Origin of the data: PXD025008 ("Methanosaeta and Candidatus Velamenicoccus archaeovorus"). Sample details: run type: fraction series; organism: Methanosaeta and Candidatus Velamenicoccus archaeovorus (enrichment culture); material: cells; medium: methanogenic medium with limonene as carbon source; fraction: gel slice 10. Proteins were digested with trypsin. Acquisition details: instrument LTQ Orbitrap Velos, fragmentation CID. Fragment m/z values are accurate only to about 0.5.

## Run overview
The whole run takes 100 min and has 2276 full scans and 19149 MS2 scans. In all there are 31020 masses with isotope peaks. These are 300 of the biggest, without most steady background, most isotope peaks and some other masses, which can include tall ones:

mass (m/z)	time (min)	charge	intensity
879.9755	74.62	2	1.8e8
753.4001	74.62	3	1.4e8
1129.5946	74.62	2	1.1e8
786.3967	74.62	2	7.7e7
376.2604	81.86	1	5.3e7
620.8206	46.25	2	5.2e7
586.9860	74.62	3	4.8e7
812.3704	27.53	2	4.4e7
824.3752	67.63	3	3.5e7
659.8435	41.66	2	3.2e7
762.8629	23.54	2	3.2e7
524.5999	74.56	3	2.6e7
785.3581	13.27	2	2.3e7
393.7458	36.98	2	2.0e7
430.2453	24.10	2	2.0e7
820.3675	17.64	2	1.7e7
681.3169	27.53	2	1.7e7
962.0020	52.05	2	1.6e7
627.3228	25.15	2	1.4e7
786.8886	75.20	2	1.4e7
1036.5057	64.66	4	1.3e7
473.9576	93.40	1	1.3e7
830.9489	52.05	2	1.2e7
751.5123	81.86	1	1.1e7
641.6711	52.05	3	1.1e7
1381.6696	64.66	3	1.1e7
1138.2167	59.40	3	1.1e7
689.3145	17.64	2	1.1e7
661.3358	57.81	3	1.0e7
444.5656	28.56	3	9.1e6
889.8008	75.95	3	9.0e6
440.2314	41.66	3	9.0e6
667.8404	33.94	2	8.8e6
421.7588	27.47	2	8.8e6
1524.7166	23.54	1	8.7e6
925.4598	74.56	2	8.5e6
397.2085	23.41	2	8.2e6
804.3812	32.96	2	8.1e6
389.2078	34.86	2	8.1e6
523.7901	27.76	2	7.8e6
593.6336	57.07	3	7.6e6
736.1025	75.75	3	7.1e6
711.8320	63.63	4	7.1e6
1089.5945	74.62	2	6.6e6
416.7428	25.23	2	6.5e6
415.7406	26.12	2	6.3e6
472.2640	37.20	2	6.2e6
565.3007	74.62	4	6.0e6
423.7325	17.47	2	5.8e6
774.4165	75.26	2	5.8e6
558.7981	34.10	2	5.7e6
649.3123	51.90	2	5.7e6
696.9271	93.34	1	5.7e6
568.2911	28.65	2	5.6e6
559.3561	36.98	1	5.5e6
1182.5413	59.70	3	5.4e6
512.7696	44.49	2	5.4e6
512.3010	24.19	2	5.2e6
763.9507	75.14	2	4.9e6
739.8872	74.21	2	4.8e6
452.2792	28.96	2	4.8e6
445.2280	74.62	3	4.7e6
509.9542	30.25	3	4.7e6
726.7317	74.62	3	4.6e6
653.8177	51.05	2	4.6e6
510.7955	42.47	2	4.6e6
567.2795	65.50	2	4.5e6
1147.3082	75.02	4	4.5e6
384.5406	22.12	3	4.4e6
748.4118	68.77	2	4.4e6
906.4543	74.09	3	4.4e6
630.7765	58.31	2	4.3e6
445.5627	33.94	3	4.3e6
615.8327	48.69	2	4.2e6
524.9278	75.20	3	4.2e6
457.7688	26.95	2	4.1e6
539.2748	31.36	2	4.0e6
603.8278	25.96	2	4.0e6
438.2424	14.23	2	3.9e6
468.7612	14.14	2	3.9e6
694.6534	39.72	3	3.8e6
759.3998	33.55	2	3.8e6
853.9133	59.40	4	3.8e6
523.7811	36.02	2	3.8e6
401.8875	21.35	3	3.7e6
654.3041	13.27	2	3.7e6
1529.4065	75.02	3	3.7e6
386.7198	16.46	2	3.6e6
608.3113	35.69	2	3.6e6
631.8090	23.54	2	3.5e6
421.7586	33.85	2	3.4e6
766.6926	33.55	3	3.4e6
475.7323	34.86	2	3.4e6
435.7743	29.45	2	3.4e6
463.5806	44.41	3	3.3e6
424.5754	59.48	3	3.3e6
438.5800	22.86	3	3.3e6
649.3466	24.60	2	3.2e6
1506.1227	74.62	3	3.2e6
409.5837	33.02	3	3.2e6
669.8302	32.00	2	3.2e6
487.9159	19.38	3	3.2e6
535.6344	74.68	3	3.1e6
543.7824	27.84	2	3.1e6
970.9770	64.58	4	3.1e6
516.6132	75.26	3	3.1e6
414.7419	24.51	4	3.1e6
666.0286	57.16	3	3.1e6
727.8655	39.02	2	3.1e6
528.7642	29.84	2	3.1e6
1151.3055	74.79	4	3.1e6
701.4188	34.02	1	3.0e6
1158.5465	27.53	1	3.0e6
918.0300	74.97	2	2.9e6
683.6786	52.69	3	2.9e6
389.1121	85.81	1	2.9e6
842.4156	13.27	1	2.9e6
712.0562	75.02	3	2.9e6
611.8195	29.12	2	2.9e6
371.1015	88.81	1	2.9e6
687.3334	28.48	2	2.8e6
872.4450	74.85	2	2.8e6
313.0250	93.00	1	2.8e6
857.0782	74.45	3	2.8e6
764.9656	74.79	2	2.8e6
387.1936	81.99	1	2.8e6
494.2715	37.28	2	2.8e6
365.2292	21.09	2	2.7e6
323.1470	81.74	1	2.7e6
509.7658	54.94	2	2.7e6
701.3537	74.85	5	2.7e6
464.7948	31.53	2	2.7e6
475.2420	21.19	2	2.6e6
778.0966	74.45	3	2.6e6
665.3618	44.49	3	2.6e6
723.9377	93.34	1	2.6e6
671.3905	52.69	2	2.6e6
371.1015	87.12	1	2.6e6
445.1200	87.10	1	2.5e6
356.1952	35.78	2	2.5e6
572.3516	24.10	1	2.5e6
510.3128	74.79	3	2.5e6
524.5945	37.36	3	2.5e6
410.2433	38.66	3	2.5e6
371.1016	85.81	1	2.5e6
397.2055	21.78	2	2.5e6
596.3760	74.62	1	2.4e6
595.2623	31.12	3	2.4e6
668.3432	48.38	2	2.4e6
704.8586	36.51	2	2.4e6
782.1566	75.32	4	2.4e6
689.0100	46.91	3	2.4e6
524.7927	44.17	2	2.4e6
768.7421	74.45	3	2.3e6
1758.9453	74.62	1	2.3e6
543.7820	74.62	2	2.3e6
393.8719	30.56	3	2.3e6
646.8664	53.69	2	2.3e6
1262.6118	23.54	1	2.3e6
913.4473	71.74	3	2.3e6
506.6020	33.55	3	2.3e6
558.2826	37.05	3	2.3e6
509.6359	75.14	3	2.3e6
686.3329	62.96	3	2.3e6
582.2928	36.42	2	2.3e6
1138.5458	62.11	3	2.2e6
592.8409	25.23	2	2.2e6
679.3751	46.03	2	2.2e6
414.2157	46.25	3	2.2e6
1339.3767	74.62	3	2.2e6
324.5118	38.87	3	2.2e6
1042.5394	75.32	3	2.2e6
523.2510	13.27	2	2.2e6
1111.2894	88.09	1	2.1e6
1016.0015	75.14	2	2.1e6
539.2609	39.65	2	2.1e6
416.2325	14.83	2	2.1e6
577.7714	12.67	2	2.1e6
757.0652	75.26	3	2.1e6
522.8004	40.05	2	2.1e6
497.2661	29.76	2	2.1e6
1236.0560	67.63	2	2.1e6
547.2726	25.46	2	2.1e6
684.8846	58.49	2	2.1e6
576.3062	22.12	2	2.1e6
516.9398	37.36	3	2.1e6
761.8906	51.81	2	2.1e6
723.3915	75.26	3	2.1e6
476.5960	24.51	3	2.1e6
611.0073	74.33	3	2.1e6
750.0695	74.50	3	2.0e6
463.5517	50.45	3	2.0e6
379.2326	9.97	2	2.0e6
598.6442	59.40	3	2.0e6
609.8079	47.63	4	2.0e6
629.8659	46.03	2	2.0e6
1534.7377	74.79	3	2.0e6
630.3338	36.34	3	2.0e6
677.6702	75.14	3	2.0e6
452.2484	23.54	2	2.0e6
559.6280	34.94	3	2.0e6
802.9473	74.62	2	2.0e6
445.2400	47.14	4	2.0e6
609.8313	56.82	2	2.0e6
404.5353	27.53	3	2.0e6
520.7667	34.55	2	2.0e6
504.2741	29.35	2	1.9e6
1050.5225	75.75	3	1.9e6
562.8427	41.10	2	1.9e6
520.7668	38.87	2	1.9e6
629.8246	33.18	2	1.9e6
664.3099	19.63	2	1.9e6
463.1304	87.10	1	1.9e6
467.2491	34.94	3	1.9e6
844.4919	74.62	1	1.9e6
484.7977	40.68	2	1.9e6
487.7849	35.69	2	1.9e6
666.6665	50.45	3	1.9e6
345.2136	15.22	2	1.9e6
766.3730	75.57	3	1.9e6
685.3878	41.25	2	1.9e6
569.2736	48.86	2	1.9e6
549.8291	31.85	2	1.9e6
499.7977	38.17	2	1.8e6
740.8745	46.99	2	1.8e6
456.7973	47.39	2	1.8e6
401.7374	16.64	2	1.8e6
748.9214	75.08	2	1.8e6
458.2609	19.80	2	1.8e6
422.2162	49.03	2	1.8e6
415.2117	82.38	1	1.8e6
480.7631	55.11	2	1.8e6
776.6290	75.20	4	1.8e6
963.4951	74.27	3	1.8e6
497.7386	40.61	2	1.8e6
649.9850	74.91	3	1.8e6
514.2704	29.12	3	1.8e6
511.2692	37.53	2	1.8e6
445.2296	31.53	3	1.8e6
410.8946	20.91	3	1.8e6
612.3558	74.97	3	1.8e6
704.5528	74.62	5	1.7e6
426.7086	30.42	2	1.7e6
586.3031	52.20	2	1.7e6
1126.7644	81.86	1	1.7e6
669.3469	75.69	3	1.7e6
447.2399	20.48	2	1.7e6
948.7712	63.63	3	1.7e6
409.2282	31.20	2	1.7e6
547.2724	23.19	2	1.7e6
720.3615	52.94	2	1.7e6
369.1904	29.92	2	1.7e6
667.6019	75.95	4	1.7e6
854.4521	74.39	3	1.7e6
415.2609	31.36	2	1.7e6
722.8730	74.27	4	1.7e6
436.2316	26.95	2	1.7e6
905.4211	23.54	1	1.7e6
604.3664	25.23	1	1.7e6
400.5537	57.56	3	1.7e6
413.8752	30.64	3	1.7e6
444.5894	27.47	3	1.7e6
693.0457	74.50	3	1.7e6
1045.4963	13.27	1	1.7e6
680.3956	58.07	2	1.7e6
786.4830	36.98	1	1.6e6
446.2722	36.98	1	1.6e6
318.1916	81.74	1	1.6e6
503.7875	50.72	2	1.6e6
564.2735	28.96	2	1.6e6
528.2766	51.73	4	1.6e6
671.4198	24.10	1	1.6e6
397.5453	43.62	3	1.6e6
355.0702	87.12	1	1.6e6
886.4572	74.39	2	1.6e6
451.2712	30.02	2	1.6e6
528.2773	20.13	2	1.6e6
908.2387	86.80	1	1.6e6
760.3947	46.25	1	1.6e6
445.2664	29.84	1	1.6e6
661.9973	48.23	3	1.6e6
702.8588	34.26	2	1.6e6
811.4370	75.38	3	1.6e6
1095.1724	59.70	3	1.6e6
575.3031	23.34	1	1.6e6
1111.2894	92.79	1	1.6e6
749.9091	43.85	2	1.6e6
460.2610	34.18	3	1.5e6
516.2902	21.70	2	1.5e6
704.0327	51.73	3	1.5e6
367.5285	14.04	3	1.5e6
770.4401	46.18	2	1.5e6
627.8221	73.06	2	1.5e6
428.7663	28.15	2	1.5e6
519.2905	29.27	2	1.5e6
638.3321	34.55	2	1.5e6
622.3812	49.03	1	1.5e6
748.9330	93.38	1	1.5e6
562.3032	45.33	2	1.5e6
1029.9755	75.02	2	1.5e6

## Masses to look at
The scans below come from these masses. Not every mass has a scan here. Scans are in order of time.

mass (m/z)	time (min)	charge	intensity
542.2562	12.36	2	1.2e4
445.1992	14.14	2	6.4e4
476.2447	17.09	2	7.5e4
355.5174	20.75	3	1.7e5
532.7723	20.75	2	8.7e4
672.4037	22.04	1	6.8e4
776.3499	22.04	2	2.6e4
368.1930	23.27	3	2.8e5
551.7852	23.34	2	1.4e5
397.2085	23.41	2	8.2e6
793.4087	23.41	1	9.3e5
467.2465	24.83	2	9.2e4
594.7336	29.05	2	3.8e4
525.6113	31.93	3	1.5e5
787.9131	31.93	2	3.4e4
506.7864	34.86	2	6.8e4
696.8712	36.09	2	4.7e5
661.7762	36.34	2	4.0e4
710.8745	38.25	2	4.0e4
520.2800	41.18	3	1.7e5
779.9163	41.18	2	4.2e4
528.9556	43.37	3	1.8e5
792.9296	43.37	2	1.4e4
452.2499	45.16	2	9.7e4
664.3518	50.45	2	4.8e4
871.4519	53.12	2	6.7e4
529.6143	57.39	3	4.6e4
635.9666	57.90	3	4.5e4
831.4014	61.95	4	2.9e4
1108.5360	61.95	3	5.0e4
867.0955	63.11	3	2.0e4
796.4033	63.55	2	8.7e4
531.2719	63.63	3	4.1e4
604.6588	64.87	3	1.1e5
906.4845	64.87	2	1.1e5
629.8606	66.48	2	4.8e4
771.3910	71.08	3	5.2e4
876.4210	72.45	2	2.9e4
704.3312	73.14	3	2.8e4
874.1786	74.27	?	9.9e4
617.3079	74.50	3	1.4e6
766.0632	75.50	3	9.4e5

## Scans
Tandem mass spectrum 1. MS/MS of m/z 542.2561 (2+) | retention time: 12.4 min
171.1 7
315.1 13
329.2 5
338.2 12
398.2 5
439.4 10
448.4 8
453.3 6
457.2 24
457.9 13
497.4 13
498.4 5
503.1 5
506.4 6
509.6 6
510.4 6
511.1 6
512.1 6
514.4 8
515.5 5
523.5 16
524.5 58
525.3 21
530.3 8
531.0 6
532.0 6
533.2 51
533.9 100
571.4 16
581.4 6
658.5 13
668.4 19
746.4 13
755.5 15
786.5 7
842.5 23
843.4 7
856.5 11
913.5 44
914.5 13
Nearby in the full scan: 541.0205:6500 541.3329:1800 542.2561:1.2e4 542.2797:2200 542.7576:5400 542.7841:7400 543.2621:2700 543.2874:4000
Leading candidate: AVASSSQDYR (secure)
Peak assignments: b2 = 171.1; b4 = 329.2; y2 = 338.2; b5-18 = 398.2; y3 = 453.3; y8^2 = 457.2; b6 = 503.1; precursor-18^2 = 533.2; y4 = 581.4; y5 = 668.4; b8 = 746.4; y6 = 755.5; y7 = 842.5; y7 isotope = 843.4; y8 = 913.5; y8 isotope = 914.5

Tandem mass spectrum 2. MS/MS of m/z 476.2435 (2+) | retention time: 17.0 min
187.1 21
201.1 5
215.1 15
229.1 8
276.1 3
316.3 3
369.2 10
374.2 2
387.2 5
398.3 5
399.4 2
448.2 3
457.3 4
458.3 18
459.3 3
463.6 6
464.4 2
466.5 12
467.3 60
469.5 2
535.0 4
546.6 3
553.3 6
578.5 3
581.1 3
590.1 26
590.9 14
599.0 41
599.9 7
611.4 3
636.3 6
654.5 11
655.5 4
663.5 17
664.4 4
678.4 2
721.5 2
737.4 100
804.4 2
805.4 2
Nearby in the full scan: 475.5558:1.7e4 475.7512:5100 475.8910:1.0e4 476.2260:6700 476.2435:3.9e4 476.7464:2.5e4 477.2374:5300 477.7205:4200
Leading candidate: TITTEMQK (favoured)
Peak assignments: a2 = 187.1; b2 = 215.1; b3 = 316.3; y6^2 = 369.2; precursor-18^2 = 467.3; y5 = 636.3; y6 = 737.4

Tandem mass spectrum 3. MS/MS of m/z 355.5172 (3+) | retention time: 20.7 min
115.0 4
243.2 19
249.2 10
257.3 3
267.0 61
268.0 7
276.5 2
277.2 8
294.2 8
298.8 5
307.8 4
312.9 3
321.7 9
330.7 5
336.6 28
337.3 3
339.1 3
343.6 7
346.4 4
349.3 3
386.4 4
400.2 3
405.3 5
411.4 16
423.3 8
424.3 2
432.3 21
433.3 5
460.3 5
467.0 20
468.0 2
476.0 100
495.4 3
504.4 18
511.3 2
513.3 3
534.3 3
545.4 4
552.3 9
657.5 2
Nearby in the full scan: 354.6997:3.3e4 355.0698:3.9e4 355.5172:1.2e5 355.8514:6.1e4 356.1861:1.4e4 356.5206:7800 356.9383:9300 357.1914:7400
Leading candidate: GGERIEEFK (secure)
Peak assignments: b2 = 115.0; b5^2 = 257.3; y2 = 294.2; b6^2 = 321.7; y8^3 = 336.6; b7^2 = 386.4; b4 = 400.2; y3-18 = 405.3; y6^2 = 411.4; y3 = 423.3; y3 isotope = 424.3; y7-18^2 = 467.0; y7^2 = 476.0; y8^2 = 504.4; b5 = 513.3; y4 = 552.3

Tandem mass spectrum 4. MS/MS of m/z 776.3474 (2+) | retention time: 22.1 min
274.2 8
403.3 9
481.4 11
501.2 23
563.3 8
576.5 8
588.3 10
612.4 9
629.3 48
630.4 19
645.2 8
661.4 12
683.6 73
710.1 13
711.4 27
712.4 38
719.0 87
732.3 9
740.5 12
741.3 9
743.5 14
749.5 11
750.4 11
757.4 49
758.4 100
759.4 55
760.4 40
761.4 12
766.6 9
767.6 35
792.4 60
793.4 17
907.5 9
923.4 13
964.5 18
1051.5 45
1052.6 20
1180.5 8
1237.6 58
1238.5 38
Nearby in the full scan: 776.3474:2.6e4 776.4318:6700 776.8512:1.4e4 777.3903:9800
Leading candidate: DAKGESGDYPEEVR (secure)
Peak assignments: y2 = 274.2; y3 = 403.3; b5 = 501.2; b6 = 588.3; y5-17 = 612.4; y5 = 629.3; y5 isotope = 630.4; b7 = 645.2; y12^2 = 683.6; y13-18^2 = 710.1; y13^2 = 719.0; a8 = 732.3; precursor-18^2 = 767.6; y6 = 792.4; y6 isotope = 793.4; y7 = 907.5; b9 = 923.4; y8 = 964.5; y9 = 1051.5; y9 isotope = 1052.6; y10 = 1180.5; y11 = 1237.6; y11 isotope = 1238.5

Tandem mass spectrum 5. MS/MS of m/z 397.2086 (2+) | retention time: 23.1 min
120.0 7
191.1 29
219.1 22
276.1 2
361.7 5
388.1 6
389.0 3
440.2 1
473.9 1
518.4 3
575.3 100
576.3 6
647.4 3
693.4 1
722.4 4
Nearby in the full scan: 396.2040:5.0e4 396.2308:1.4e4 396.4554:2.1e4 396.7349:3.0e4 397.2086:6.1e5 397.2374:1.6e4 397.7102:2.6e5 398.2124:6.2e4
Leading candidate: AFGEIEK (secure)
Peak assignments: imm. F = 120.0; a2 = 191.1; b2 = 219.1; y6^2 = 361.7; y5 = 575.3; y5 isotope = 576.3; b6 = 647.4; y6 = 722.4

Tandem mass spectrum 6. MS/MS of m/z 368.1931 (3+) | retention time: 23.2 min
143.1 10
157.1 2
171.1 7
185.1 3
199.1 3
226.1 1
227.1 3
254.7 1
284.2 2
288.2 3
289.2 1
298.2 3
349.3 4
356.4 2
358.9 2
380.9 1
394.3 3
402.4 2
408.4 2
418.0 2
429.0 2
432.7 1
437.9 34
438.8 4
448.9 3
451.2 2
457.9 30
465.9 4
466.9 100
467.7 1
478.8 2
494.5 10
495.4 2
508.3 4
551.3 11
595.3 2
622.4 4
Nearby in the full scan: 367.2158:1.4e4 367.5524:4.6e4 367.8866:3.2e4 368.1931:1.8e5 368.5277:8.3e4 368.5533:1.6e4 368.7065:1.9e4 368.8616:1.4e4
Leading candidate: GLEHASGYIR (secure)
Peak assignments: a2 = 143.1; b2 = 171.1; y2 = 288.2; y7^2 = 402.4; b8^2 = 408.4; y8-18^2 = 457.9; y8^2 = 466.9

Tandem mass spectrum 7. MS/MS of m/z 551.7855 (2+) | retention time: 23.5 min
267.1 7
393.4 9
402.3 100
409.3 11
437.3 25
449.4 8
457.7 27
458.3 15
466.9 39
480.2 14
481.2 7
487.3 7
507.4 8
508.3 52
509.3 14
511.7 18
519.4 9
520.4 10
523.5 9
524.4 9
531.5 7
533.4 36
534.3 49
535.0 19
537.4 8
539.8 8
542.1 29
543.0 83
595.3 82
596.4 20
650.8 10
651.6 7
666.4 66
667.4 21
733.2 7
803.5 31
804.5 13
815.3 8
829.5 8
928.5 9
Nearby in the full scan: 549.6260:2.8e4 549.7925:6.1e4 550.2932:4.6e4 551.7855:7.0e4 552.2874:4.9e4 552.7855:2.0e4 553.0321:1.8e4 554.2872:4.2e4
Leading candidate: GLEHASGYIR (secure)
Peak assignments: y7-18^2 = 393.4; y7^2 = 402.3; a4 = 409.3; b4 = 437.3; y8^2 = 466.9; y4 or b5 = 508.3; y9^2 = 523.5; precursor-18^2 = 543.0; y5 = 595.3; y5 isotope = 596.4; y6 = 666.4; y6 isotope = 667.4; y7 = 803.5; y7 isotope = 804.5; b8 = 815.3; b9 = 928.5

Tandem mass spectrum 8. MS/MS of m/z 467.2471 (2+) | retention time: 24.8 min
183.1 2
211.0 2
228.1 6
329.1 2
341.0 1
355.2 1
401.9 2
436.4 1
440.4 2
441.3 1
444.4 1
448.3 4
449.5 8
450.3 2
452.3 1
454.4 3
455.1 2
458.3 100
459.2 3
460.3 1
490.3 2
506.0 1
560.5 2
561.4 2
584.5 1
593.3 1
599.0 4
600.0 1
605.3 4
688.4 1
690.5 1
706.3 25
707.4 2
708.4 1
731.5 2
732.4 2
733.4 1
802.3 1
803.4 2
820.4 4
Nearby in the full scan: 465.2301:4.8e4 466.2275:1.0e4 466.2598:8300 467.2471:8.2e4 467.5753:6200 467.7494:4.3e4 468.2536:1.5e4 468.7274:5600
Leading candidate: LNTDELTK (secure)
Peak assignments: b2 = 228.1; y7-18^2 = 401.9; precursor-18^2 = 458.3; y5 = 605.3; y6 = 706.3; y6 isotope = 707.4; y7 = 820.4

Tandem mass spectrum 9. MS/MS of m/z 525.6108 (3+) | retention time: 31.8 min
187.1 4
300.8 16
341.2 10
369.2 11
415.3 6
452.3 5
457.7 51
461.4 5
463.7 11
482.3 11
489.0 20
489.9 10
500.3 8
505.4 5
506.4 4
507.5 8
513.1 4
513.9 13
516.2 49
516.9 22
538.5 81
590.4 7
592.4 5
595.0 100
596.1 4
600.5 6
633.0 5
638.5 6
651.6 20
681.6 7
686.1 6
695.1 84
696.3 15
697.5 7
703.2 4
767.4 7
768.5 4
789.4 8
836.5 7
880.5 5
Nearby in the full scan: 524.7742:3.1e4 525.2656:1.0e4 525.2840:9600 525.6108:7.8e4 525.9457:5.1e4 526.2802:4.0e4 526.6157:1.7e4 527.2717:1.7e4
Leading candidate: ADSLIVM[Oxidation]NDPSLKR (secure)
Peak assignments: b2 = 187.1; y5^2 = 300.8; b4-18 = 369.2; y7^2 = 415.3; y12-18^3 = 457.7; y12^3 = 463.7; b5-18 = 482.3; y8^2 = 489.0; b5 = 500.3; y9^2 = 538.5; y10^2 = 595.0; y5 = 600.5; y11^2 = 651.6; y12^2 = 695.1

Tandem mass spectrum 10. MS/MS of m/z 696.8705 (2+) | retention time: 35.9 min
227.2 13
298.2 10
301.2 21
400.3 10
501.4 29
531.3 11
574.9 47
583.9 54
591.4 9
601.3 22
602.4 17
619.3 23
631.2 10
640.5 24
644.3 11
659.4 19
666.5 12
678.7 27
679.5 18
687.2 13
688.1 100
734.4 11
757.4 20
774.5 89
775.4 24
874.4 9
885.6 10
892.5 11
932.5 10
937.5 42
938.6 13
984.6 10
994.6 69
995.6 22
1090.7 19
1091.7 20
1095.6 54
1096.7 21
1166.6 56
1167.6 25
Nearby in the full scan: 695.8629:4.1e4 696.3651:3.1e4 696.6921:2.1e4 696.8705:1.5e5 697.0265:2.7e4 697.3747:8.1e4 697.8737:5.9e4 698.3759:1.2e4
Leading candidate: ILATGYN[Deamidated]GTPSGIK (secure)
Peak assignments: b2 = 227.2; b3 = 298.2; y5 = 501.4; y12-18^2 = 574.9; y12^2 = 583.9; a6 = 591.4; b6-18 = 601.3; y6 = 602.4; b6 = 619.3; y13^2 = 640.5; y7 = 659.4; precursor-18^2 = 688.1; b7 = 734.4; y8-17 = 757.4; y8 = 774.5; y8 isotope = 775.4; b9-18 = 874.4; b9 = 892.5; y9 = 937.5; y9 isotope = 938.6; y10 = 994.6; y10 isotope = 995.6; y11 = 1095.6; y11 isotope = 1096.7; y12 = 1166.6; y12 isotope = 1167.6

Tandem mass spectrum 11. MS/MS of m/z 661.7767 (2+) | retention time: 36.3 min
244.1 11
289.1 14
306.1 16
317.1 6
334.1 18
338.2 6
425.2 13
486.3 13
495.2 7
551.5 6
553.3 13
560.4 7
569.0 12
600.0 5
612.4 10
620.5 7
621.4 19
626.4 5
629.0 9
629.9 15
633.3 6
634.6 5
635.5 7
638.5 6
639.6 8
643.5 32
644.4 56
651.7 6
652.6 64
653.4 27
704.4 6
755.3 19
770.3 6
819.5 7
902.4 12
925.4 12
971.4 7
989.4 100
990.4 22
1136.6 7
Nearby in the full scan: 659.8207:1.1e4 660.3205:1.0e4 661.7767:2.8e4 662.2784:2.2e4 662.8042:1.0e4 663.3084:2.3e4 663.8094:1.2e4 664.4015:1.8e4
Leading candidate: WFSM[Oxidation]SDQSYR (secure)
Peak assignments: a2 = 306.1; b2 = 334.1; y2 = 338.2; y3 = 425.2; y8-18^2 = 486.3; y8^2 = 495.2; y4 = 553.3; y9^2 = 569.0; precursor-18^2 = 652.6; y6 = 755.3; b6 = 770.3; y7 = 902.4; y8-18 = 971.4; y8 = 989.4; y8 isotope = 990.4; y9 = 1136.6

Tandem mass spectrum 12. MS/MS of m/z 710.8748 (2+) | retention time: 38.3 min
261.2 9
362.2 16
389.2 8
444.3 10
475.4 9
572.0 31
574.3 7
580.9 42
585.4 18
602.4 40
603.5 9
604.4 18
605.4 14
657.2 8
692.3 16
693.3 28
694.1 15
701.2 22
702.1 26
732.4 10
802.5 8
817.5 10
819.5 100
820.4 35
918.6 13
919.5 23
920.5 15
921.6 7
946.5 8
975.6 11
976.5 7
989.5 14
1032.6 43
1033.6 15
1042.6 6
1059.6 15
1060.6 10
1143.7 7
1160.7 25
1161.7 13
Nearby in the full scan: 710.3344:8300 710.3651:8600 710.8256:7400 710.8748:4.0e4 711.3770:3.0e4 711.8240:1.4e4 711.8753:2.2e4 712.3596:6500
Leading candidate: FIQNVSQELTNK (secure)
Peak assignments: y2 or b2 = 261.2; y3 = 362.2; b3 = 389.2; y4 = 475.4; y10-18^2 = 572.0; a5 = 574.3; y10^2 = 580.9; b5-17 = 585.4; b5 = 602.4; b5 isotope = 603.5; y5 = 604.4; precursor-18^2 = 702.1; y6 = 732.4; y7-17 = 802.5; b7 = 817.5; y7 = 819.5; y7 isotope = 820.4; y8 = 918.6; b8 = 946.5; y9 = 1032.6; y9 isotope = 1033.6; b9-17 = 1042.6; b9 = 1059.6; b9 isotope = 1060.6; y10 or b10 = 1160.7

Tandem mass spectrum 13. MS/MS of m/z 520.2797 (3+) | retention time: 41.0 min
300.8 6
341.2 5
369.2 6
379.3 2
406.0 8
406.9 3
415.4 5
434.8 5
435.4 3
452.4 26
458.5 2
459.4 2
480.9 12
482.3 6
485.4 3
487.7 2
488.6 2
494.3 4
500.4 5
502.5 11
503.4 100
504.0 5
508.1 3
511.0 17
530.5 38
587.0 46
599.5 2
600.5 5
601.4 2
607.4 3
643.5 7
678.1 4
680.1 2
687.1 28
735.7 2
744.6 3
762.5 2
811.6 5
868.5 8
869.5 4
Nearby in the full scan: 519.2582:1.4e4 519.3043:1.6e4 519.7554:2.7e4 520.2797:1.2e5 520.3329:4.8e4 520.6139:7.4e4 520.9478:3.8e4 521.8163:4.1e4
Compared with scan 9, the neutral mass is about 15.99 Da lighter. Recurring here: that scan's b5, y5 and y7^2. Shifted by that mass, divided by the ion's charge: that scan's y8^2 to 480.9, y9^2 to 530.5, y10^2 to 587.0, y11^2 to 643.5, y12^2 to 687.1.
Leading candidate: ADSLIVMNDPSLKR (secure)
Peak assignments: b4-18 = 369.2; y7^2 = 415.4; y12-18^3 = 452.4; y8^2 = 480.9; b5-18 = 482.3; y4-18 = 485.4; b5 = 500.4; y4 = 503.4; y9^2 = 530.5; y10^2 = 587.0; b6 = 599.5; y5 = 600.5; y5 isotope = 601.4; y11^2 = 643.5; y12^2 = 687.1; y13^2 = 744.6

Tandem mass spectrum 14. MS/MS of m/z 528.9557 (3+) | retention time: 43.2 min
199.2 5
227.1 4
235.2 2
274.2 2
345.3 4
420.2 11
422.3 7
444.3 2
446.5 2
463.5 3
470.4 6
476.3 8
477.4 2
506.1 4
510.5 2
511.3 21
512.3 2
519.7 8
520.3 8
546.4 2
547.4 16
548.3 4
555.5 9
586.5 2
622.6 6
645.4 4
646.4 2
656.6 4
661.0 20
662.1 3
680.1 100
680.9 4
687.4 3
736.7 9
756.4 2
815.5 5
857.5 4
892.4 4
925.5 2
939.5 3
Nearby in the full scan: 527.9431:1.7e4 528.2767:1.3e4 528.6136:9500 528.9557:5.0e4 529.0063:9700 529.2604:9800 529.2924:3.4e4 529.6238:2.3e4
Leading candidate: IIDARPSDAVAMAVR (secure)
Peak assignments: a2 = 199.2; b2 = 227.1; y3 = 345.3; b9^2 = 470.4; y4 = 476.3; y4 isotope = 477.4; b10^2 = 519.7; b11-18^2 = 546.4; y5 = 547.4; y5 isotope = 548.3; b11^2 = 555.5; y12^2 = 622.6; b13^2 = 656.6; y13^2 = 680.1; y14^2 = 736.7; b9 = 939.5

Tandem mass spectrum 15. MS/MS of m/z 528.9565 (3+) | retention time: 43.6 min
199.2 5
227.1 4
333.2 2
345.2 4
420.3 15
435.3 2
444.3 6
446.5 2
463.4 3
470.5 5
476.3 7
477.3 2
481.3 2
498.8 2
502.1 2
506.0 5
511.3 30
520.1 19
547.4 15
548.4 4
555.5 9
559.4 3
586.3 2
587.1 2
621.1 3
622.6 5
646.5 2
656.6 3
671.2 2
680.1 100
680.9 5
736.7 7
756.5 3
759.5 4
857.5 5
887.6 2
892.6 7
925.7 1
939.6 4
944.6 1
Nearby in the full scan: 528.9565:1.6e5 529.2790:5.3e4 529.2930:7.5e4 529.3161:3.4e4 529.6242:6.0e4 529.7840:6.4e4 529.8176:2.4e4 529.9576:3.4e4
Same precursor as scan 14 and at about the same time. Shared peaks include that scan's b10^2, b11^2, b13^2, y3, y4, y5, y12^2 and y13^2.
Leading candidate: IIDARPSDAVAMAVR (secure)
Peak assignments: a2 = 199.2; b2 = 227.1; y3 = 345.2; b9^2 = 470.5; y4 = 476.3; y4 isotope = 477.3; b10^2 = 520.1; y5 = 547.4; y5 isotope = 548.4; b11^2 = 555.5; b12^2 = 621.1; y12^2 = 622.6; b13^2 = 656.6; y13^2 = 680.1; b9 = 939.6

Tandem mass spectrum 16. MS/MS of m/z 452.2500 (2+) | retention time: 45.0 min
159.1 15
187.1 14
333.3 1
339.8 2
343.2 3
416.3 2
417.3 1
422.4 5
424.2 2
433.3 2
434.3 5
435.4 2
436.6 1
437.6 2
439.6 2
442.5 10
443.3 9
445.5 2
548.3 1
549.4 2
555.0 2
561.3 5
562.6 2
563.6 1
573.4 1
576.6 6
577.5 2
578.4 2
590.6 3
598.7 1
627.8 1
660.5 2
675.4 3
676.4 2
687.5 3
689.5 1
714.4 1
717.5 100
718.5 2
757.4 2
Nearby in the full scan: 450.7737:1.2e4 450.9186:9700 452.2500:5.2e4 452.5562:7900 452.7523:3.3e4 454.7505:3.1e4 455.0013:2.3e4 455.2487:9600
Leading candidate: SVGVDLWK (secure)
Peak assignments: b2 = 187.1; b4 = 343.2; y4 = 561.3; y6 = 717.5; y6 isotope = 718.5

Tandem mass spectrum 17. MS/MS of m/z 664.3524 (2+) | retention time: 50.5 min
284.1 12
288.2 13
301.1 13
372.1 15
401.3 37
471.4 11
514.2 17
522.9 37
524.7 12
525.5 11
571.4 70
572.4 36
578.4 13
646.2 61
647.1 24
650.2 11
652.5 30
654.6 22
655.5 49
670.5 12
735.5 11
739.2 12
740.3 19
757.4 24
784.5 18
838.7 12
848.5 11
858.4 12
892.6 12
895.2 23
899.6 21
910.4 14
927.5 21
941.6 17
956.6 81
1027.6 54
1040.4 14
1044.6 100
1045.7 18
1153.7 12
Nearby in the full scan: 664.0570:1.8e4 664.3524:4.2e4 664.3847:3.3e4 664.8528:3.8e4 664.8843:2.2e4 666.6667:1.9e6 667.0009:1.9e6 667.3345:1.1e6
Leading candidate: DGQAGDNVGLLLR (secure)
Peak assignments: b3-17 = 284.1; y2 = 288.2; b3 = 301.1; b4 = 372.1; y3 = 401.3; y10^2 or y4 = 514.2; y5 = 571.4; y11^2 = 578.4; y6-18 = 652.5; precursor-18^2 = 655.5; y6 = 670.5; b8-17 = 740.3; b8 = 757.4; y7 = 784.5; y8 = 899.6; b10-17 = 910.4; b10 = 927.5; y9 = 956.6; y10 = 1027.6; b11 = 1040.4; b12 = 1153.7

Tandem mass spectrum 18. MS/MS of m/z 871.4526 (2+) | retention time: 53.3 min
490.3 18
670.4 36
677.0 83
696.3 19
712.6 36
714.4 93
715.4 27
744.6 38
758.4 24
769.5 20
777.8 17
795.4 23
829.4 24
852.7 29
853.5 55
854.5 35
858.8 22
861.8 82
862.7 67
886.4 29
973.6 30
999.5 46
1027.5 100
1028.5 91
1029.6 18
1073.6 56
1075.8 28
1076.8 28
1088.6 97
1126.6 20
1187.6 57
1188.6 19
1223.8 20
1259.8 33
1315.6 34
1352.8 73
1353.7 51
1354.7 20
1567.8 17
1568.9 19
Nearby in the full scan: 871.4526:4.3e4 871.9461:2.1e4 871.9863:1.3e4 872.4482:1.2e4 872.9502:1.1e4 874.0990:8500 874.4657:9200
Leading candidate: LISIQVDSGDPEELAR (secure)
Peak assignments: y6-18 = 696.3; y6 = 714.4; y6 isotope = 715.4; y14^2 = 758.4; b7 = 769.5; y7 = 829.4; y8 = 886.4; y9 = 973.6; y10 = 1088.6; y11 = 1187.6; y11 isotope = 1188.6; y12 = 1315.6; b15 = 1567.8; b15 isotope = 1568.9

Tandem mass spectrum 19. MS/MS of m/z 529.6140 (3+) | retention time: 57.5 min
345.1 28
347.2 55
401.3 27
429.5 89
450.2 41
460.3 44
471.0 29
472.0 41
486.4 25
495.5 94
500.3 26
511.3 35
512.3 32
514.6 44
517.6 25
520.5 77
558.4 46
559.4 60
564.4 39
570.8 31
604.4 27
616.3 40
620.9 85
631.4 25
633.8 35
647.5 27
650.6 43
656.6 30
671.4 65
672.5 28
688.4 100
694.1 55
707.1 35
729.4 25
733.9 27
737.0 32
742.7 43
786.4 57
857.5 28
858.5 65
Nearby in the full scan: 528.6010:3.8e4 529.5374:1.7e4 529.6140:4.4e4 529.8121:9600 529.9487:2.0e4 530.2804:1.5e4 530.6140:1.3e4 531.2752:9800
Leading candidate: AESAQELGLEVLAEK (secure)
Peak assignments: y3 = 347.2; y7^2 = 401.3; b9^2 = 450.2; y4 = 460.3; y9^2 = 486.4; b10^2 = 514.6; y5 = 559.4; b11^2 = 564.4; b6 = 616.3; b12^2 = 620.9; b13-18^2 = 647.5; y12^2 = 650.6; b13^2 = 656.6; y6 = 688.4; y13^2 = 694.1; b7 = 729.4; b8 = 786.4; y8 = 858.5

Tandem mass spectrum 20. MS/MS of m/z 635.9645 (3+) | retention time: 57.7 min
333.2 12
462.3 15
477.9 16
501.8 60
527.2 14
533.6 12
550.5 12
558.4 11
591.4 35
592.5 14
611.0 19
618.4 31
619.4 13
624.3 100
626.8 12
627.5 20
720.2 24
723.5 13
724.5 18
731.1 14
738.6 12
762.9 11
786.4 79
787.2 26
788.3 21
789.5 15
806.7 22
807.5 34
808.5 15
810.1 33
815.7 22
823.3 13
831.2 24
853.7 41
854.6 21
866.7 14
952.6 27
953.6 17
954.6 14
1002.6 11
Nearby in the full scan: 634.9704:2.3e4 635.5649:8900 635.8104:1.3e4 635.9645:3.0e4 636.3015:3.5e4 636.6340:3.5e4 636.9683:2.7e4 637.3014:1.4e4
Leading candidate: IYTFQAEVFSEEESAR (secure)
Peak assignments: y3 = 333.2; y4 = 462.3; y8^2 = 477.9; b9^2 = 550.5; y5 = 591.4; y5 isotope = 592.5; y11-18^2 = 618.4; y11^2 = 627.5; b6 = 724.5; y7 = 807.5; y7 isotope = 808.5; y14^2 = 815.7; b14^2 = 831.2; b7 = 853.7; b7 isotope = 854.6; b15^2 = 866.7; b8 = 952.6; b8 isotope = 953.6

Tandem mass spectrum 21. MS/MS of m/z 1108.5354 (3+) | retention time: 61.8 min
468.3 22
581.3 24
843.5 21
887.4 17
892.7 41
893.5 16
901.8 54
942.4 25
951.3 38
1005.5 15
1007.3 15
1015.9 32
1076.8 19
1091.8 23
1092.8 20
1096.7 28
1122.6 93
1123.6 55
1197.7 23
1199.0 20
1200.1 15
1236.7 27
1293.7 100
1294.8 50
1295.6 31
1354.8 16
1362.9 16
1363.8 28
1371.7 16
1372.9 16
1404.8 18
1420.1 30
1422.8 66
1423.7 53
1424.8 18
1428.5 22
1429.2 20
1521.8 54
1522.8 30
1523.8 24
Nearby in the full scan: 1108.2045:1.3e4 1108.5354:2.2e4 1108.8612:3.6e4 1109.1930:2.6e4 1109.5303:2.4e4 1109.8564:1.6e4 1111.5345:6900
Leading candidate: QVQELAEKN[Deamidated]GVDFDGAVVEGNPSDEIISYAK as its M+1 isotope (probable)
Peak assignments: y4 = 468.3; y5 or b5-17 = 581.3; b17-18^2 = 892.7; b17^2 = 901.8; b18^2 = 951.3; b19^2 = 1015.9; y10 = 1122.6; y10 isotope = 1123.6; b11 = 1197.7; y23^2 = 1199.0; y11 = 1236.7; y12 = 1293.7; y12 isotope = 1294.8; b26-18^2 = 1362.9; b26^2 = 1371.7; y13 = 1422.8; y13 isotope = 1423.7; b27^2 = 1428.5; y14 = 1521.8; y14 isotope = 1522.8

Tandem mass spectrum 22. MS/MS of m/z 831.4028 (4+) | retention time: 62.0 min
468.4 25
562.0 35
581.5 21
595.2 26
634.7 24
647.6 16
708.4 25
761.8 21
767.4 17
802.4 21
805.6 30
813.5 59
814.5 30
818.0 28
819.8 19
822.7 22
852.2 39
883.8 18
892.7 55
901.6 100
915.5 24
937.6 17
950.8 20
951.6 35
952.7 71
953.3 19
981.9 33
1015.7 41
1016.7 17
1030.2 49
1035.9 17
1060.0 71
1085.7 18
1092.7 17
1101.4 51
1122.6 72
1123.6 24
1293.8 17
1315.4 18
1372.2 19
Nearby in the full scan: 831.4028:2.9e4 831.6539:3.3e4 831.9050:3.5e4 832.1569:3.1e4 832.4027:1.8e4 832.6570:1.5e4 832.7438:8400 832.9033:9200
Leading candidate: QVQELAEKN[Deamidated]GVDFDGAVVEGNPSDEIISYAK (favoured); alternatively Q[Deamidated]VQELAEKNGVDFDGAVVEGNPSDEIISYAK (outside chance)
Peak assignments (best match): y4 = 468.4; y10^2 = 562.0; y5 = 581.5; y12^2 = 647.6; y14^2 = 761.8; y7-18 = 805.6; b16^2 = 852.2; b17-18^2 = 892.7; b17^2 = 901.6; b19^2 = 1015.7; b21^2 = 1101.4; y10 = 1122.6; y10 isotope = 1123.6; y12 = 1293.8; b25^2 = 1315.4

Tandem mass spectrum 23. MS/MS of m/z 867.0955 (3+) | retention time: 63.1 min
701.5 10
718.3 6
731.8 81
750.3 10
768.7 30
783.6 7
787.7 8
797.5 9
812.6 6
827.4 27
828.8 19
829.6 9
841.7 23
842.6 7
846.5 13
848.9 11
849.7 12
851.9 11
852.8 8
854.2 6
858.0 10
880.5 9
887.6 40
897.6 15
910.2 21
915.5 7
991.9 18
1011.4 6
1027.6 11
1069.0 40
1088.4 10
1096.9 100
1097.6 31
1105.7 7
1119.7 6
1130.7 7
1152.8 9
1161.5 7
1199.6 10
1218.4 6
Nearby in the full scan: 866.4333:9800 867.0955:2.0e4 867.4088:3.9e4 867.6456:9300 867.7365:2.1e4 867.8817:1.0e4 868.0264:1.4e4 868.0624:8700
Leading candidate: unassigned

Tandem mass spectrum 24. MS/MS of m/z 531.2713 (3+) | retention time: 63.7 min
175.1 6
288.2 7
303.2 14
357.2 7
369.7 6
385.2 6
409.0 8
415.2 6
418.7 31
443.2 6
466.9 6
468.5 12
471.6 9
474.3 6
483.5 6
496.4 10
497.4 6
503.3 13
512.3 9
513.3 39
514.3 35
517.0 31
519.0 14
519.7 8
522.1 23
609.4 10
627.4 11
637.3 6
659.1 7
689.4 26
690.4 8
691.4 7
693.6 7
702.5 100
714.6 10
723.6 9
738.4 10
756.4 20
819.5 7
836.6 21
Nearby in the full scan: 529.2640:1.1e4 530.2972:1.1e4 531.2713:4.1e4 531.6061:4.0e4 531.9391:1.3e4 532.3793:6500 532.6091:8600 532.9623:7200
Leading candidate: STPVELEFWQVEK (secure)
Peak assignments: b4 = 385.2; y6^2 = 418.7; b8-18^2 = 443.2; y7-18^2 = 474.3; y7^2 = 483.5; b5-18 = 496.4; y4 = 503.3; b10^2 or b6-18 = 609.4; b6 = 627.4; b11^2 = 659.1; y5 = 689.4; y5 isotope = 690.4; y11-18^2 = 693.6; y11^2 = 702.5; b12-18^2 = 714.6; b12^2 = 723.6; b7-18 = 738.4; b7 = 756.4; y6-17 = 819.5; y6 = 836.6

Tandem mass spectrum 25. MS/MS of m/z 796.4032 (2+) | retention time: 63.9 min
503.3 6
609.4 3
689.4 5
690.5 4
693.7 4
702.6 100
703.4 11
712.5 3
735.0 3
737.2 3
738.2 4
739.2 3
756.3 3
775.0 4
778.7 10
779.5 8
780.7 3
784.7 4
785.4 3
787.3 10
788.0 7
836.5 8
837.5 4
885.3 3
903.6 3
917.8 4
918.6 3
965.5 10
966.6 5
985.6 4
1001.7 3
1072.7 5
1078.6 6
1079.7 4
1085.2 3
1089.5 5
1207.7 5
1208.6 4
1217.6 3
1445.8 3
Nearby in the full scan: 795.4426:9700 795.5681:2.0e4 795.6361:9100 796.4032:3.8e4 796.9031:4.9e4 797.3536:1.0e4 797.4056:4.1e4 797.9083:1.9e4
Same neutral mass as scan 24, at another charge and at about the same time. Shared peaks include scan 24's b7, y4, y5, y6 and y11^2.
Leading candidate: STPVELEFWQVEK (secure)
Peak assignments: y4 = 503.3; b6-18 = 609.4; y5 = 689.4; y11^2 = 702.6; b7 = 756.3; precursor-18^2 = 787.3; y6 = 836.5; y6 isotope = 837.5; b8 = 903.6; y7 = 965.5; y7 isotope = 966.6; y8 = 1078.6; y8 isotope = 1079.7; b9 = 1089.5; y9 = 1207.7; y9 isotope = 1208.6; b10 = 1217.6; b12 = 1445.8

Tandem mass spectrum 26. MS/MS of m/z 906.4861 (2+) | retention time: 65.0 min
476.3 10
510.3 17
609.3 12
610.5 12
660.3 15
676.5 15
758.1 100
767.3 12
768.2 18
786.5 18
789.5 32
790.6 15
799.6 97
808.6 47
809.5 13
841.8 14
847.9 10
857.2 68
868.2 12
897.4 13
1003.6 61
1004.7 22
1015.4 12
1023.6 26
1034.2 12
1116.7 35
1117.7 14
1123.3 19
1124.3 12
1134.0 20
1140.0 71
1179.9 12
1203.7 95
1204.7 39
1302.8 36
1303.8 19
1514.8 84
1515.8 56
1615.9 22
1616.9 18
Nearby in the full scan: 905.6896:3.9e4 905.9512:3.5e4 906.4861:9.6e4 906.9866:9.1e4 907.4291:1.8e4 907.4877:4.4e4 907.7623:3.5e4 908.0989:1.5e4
Leading candidate: VPTPDVSLVDLTVEAEK (secure)
Peak assignments: y4 = 476.3; b5 = 510.3; b6 = 609.3; y6 = 676.5; y14^2 = 758.1; y7 = 789.5; y7 isotope = 790.6; y15-18^2 = 799.6; y15^2 = 808.6; b8 = 809.5; y16^2 = 857.2; precursor-18^2 = 897.4; y9 = 1003.6; y9 isotope = 1004.7; b10 = 1023.6; y10 = 1116.7; y10 isotope = 1117.7; y11 = 1203.7; y11 isotope = 1204.7; y12 = 1302.8; y12 isotope = 1303.8; y14 = 1514.8; y14 isotope = 1515.8; y15 = 1615.9; y15 isotope = 1616.9

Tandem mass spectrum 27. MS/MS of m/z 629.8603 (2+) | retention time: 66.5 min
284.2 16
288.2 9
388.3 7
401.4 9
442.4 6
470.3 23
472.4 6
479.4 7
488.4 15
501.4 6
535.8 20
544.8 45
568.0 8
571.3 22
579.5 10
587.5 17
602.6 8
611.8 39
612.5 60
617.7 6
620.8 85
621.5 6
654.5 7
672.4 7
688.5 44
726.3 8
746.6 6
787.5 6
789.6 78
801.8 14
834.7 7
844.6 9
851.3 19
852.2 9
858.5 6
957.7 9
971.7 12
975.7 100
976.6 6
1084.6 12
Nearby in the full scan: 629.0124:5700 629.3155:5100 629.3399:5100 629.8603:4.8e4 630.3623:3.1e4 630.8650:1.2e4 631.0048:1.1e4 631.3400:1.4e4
Leading candidate: GLIWTTDALLR (secure)
Peak assignments: b3 = 284.2; y2 = 288.2; y3 = 401.4; a4 = 442.4; b4 = 470.3; y4 = 472.4; y8-18^2 = 479.4; y8^2 = 488.4; y9-18^2 = 535.8; y9^2 = 544.8; b5 = 571.3; y5 = 587.5; precursor-18^2 = 620.8; b6-18 = 654.5; b6 = 672.4; y6 = 688.5; b7 = 787.5; y7 = 789.6; b8 = 858.5; y8-18 = 957.7; b9 = 971.7; y8 = 975.7; y8 isotope = 976.6; b10 = 1084.6

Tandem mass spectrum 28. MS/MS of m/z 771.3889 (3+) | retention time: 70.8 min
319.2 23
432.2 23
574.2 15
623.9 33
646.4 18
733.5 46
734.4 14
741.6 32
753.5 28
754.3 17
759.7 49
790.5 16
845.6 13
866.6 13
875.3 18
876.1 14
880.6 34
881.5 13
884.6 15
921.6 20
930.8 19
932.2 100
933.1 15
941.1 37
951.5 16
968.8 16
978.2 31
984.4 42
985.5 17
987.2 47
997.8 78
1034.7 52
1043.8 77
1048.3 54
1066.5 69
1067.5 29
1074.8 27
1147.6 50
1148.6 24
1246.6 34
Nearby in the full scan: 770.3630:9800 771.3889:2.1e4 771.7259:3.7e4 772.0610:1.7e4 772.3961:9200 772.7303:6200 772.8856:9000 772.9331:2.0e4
Leading candidate: ILIIDDDADYVDAM[Oxidation]STLLTAK (secure)
Peak assignments: y3 = 319.2; y4 = 432.2; b10^2 or y11-18^2 = 574.2; b11^2 = 623.9; y6 = 646.4; y7 = 733.5; y7 isotope = 734.4; b14^2 = 790.5; y8 = 880.6; y8 isotope = 881.5; b16^2 = 884.6; y17-18^2 = 921.6; y17^2 = 930.8; b17-18^2 = 932.2; b17^2 = 941.1; y9 = 951.5; b9 = 984.4; b9 isotope = 985.5; y18^2 = 987.2; b18^2 = 997.8; y19^2 = 1043.8; b19^2 = 1048.3; y10 = 1066.5; y10 isotope = 1067.5; b20-18^2 = 1074.8; b10 = 1147.6; b10 isotope = 1148.6; b11 = 1246.6

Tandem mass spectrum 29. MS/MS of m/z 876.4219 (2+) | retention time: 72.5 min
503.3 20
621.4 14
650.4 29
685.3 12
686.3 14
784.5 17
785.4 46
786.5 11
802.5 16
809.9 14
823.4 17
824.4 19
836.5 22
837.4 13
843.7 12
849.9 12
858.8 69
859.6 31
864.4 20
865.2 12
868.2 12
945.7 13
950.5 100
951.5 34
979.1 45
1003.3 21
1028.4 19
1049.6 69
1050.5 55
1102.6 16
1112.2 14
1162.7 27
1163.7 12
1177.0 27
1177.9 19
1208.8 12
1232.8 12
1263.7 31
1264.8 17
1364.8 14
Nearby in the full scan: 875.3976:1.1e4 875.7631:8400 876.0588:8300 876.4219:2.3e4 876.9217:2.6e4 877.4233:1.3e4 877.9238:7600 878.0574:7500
Leading candidate: DGNTTTLVNWFAEGAR (secure)
Peak assignments: y5 = 503.3; y6 = 650.4; b7-17 = 686.3; b8-18 = 784.5; b8-17 = 785.4; b8-17 isotope = 786.5; b8 = 802.5; y7 = 836.5; y7 isotope = 837.4; y8 = 950.5; y8 isotope = 951.5; y9 = 1049.6; y9 isotope = 1050.5; b10 = 1102.6; y10 = 1162.7; y10 isotope = 1163.7; y11 = 1263.7; y11 isotope = 1264.8; y12 = 1364.8

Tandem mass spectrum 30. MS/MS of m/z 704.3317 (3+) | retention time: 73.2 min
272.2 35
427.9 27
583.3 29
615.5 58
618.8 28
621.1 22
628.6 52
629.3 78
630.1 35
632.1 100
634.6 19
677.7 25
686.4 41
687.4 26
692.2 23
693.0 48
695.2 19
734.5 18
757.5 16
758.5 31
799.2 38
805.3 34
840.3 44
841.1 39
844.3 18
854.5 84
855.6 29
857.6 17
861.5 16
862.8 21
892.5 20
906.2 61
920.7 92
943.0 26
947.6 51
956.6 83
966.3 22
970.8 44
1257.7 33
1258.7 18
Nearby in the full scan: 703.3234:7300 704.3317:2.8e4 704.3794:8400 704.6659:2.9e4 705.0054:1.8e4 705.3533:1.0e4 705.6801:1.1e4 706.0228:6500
Leading candidate: GNEMADLLHEFPELQDPR (secure)
Peak assignments: y2 = 272.2; y7^2 = 427.9; y5 = 628.6; b11^2 = 629.3; y10^2 = 634.6; b12^2 = 677.7; y6 = 757.5; b14^2 = 799.2; y13^2 = 805.3; y14^2 = 840.3; b8 = 844.3; y7 = 854.5; y7 isotope = 855.6; b15^2 = 862.8; y15^2 = 906.2; b16^2 = 920.7; y16^2 = 970.8; b11 = 1257.7; b11 isotope = 1258.7

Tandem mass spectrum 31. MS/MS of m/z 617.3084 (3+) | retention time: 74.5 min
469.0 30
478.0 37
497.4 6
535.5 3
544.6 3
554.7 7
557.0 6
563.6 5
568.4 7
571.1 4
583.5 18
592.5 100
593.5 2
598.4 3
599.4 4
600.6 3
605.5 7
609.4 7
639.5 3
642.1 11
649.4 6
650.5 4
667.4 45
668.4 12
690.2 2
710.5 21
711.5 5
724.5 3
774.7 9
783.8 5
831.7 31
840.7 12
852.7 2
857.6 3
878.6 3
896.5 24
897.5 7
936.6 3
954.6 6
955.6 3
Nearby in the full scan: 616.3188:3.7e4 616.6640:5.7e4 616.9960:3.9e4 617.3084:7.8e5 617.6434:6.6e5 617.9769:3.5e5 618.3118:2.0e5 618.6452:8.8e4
Leading candidate: GIGGPWVGGDPFTSDIFK (secure)
Peak assignments: y8^2 = 478.0; b11^2 = 497.4; y9^2 = 535.5; b6 = 568.4; y11-18^2 = 583.5; y11^2 = 592.5; y5 = 609.4; y12^2 = 642.1; b7-18 = 649.4; b7 = 667.4; b7 isotope = 668.4; y6 = 710.5; y6 isotope = 711.5; b8 = 724.5; y14-18^2 = 774.7; y16^2 = 840.7; y7 = 857.6; b10 = 896.5; b10 isotope = 897.5; y8-18 = 936.6; y8 = 954.6; y8 isotope = 955.6

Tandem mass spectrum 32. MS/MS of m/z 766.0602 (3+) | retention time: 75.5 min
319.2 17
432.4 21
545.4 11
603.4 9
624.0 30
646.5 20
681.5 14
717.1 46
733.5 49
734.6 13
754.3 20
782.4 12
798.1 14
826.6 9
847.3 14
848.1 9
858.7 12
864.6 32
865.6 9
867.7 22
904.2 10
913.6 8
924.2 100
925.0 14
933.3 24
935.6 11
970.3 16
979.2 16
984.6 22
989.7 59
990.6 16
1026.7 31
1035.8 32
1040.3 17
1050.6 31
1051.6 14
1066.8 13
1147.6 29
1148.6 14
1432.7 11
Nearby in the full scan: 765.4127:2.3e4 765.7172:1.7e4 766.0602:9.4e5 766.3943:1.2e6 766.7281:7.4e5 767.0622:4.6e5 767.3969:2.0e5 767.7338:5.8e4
Against scan 28, this peptide measures about 15.99 Da lighter. The peaks in common include that scan's b9, b10, b11^2, y3, y4, y6 and y7. Moved by the same mass, divided by the ion's charge: scan 28's b14^2 to 782.4, b17^2 to 933.3, b18^2 to 989.7, b19^2 to 1040.3, y8 to 864.6.
Leading candidate: ILIIDDDADYVDAMSTLLTAK (secure)
Peak assignments: y3 = 319.2; y4 = 432.4; y5 = 545.4; b11^2 = 624.0; y6 = 646.5; b12^2 = 681.5; b13^2 = 717.1; y7 = 733.5; y7 isotope = 734.6; b14^2 = 782.4; y8 = 864.6; y8 isotope = 865.6; b16-18^2 = 867.7; y17-18^2 = 913.6; b17-18^2 = 924.2; b17^2 = 933.3; y9 = 935.6; y18^2 = 979.2; b9 = 984.6; b18^2 = 989.7; y19-18^2 = 1026.7; y19^2 = 1035.8; b19^2 = 1040.3; y10 = 1050.6; y10 isotope = 1051.6; b20-18^2 = 1066.8; b10 = 1147.6; b10 isotope = 1148.6; b13 = 1432.7

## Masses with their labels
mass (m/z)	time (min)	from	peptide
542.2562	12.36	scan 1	AVASSSQDYR
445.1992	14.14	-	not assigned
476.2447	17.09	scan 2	TITTEMQK (uncertain)
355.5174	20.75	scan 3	GGERIEEFK
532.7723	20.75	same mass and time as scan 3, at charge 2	GGERIEEFK
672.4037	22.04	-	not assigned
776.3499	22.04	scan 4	DAKGESGDYPEEVR
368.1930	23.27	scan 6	GLEHASGYIR
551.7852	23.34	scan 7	GLEHASGYIR
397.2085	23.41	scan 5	AFGEIEK
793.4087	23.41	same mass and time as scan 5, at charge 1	AFGEIEK
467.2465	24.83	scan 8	LNTDELTK
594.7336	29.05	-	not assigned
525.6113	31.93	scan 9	ADSLIVM[Oxidation]NDPSLKR
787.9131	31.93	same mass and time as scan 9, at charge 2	ADSLIVM[Oxidation]NDPSLKR
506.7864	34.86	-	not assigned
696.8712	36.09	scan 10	ILATGYN[Deamidated]GTPSGIK
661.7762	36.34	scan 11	WFSM[Oxidation]SDQSYR
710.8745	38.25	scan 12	FIQNVSQELTNK
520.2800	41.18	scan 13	ADSLIVMNDPSLKR
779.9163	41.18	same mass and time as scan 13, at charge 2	ADSLIVMNDPSLKR
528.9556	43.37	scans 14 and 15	IIDARPSDAVAMAVR
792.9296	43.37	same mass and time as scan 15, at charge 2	IIDARPSDAVAMAVR
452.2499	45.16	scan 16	SVGVDLWK
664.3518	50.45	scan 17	DGQAGDNVGLLLR
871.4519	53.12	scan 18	LISIQVDSGDPEELAR
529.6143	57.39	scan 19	AESAQELGLEVLAEK
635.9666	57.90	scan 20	IYTFQAEVFSEEESAR
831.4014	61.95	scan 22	QVQELAEKN[Deamidated]GVDFDGAVVEGNPSDEIISYAK (site uncertain)
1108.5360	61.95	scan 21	QVQELAEKN[Deamidated]GVDFDGAVVEGNPSDEIISYAK as its M+1 isotope
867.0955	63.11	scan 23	not assigned
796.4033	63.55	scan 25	STPVELEFWQVEK
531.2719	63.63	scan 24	STPVELEFWQVEK
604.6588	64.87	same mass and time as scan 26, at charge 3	VPTPDVSLVDLTVEAEK
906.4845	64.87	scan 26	VPTPDVSLVDLTVEAEK
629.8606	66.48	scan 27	GLIWTTDALLR
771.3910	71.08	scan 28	ILIIDDDADYVDAM[Oxidation]STLLTAK
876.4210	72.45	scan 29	DGNTTTLVNWFAEGAR
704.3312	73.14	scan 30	GNEMADLLHEFPELQDPR
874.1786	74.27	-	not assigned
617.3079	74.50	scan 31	GIGGPWVGGDPFTSDIFK
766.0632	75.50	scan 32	ILIIDDDADYVDAMSTLLTAK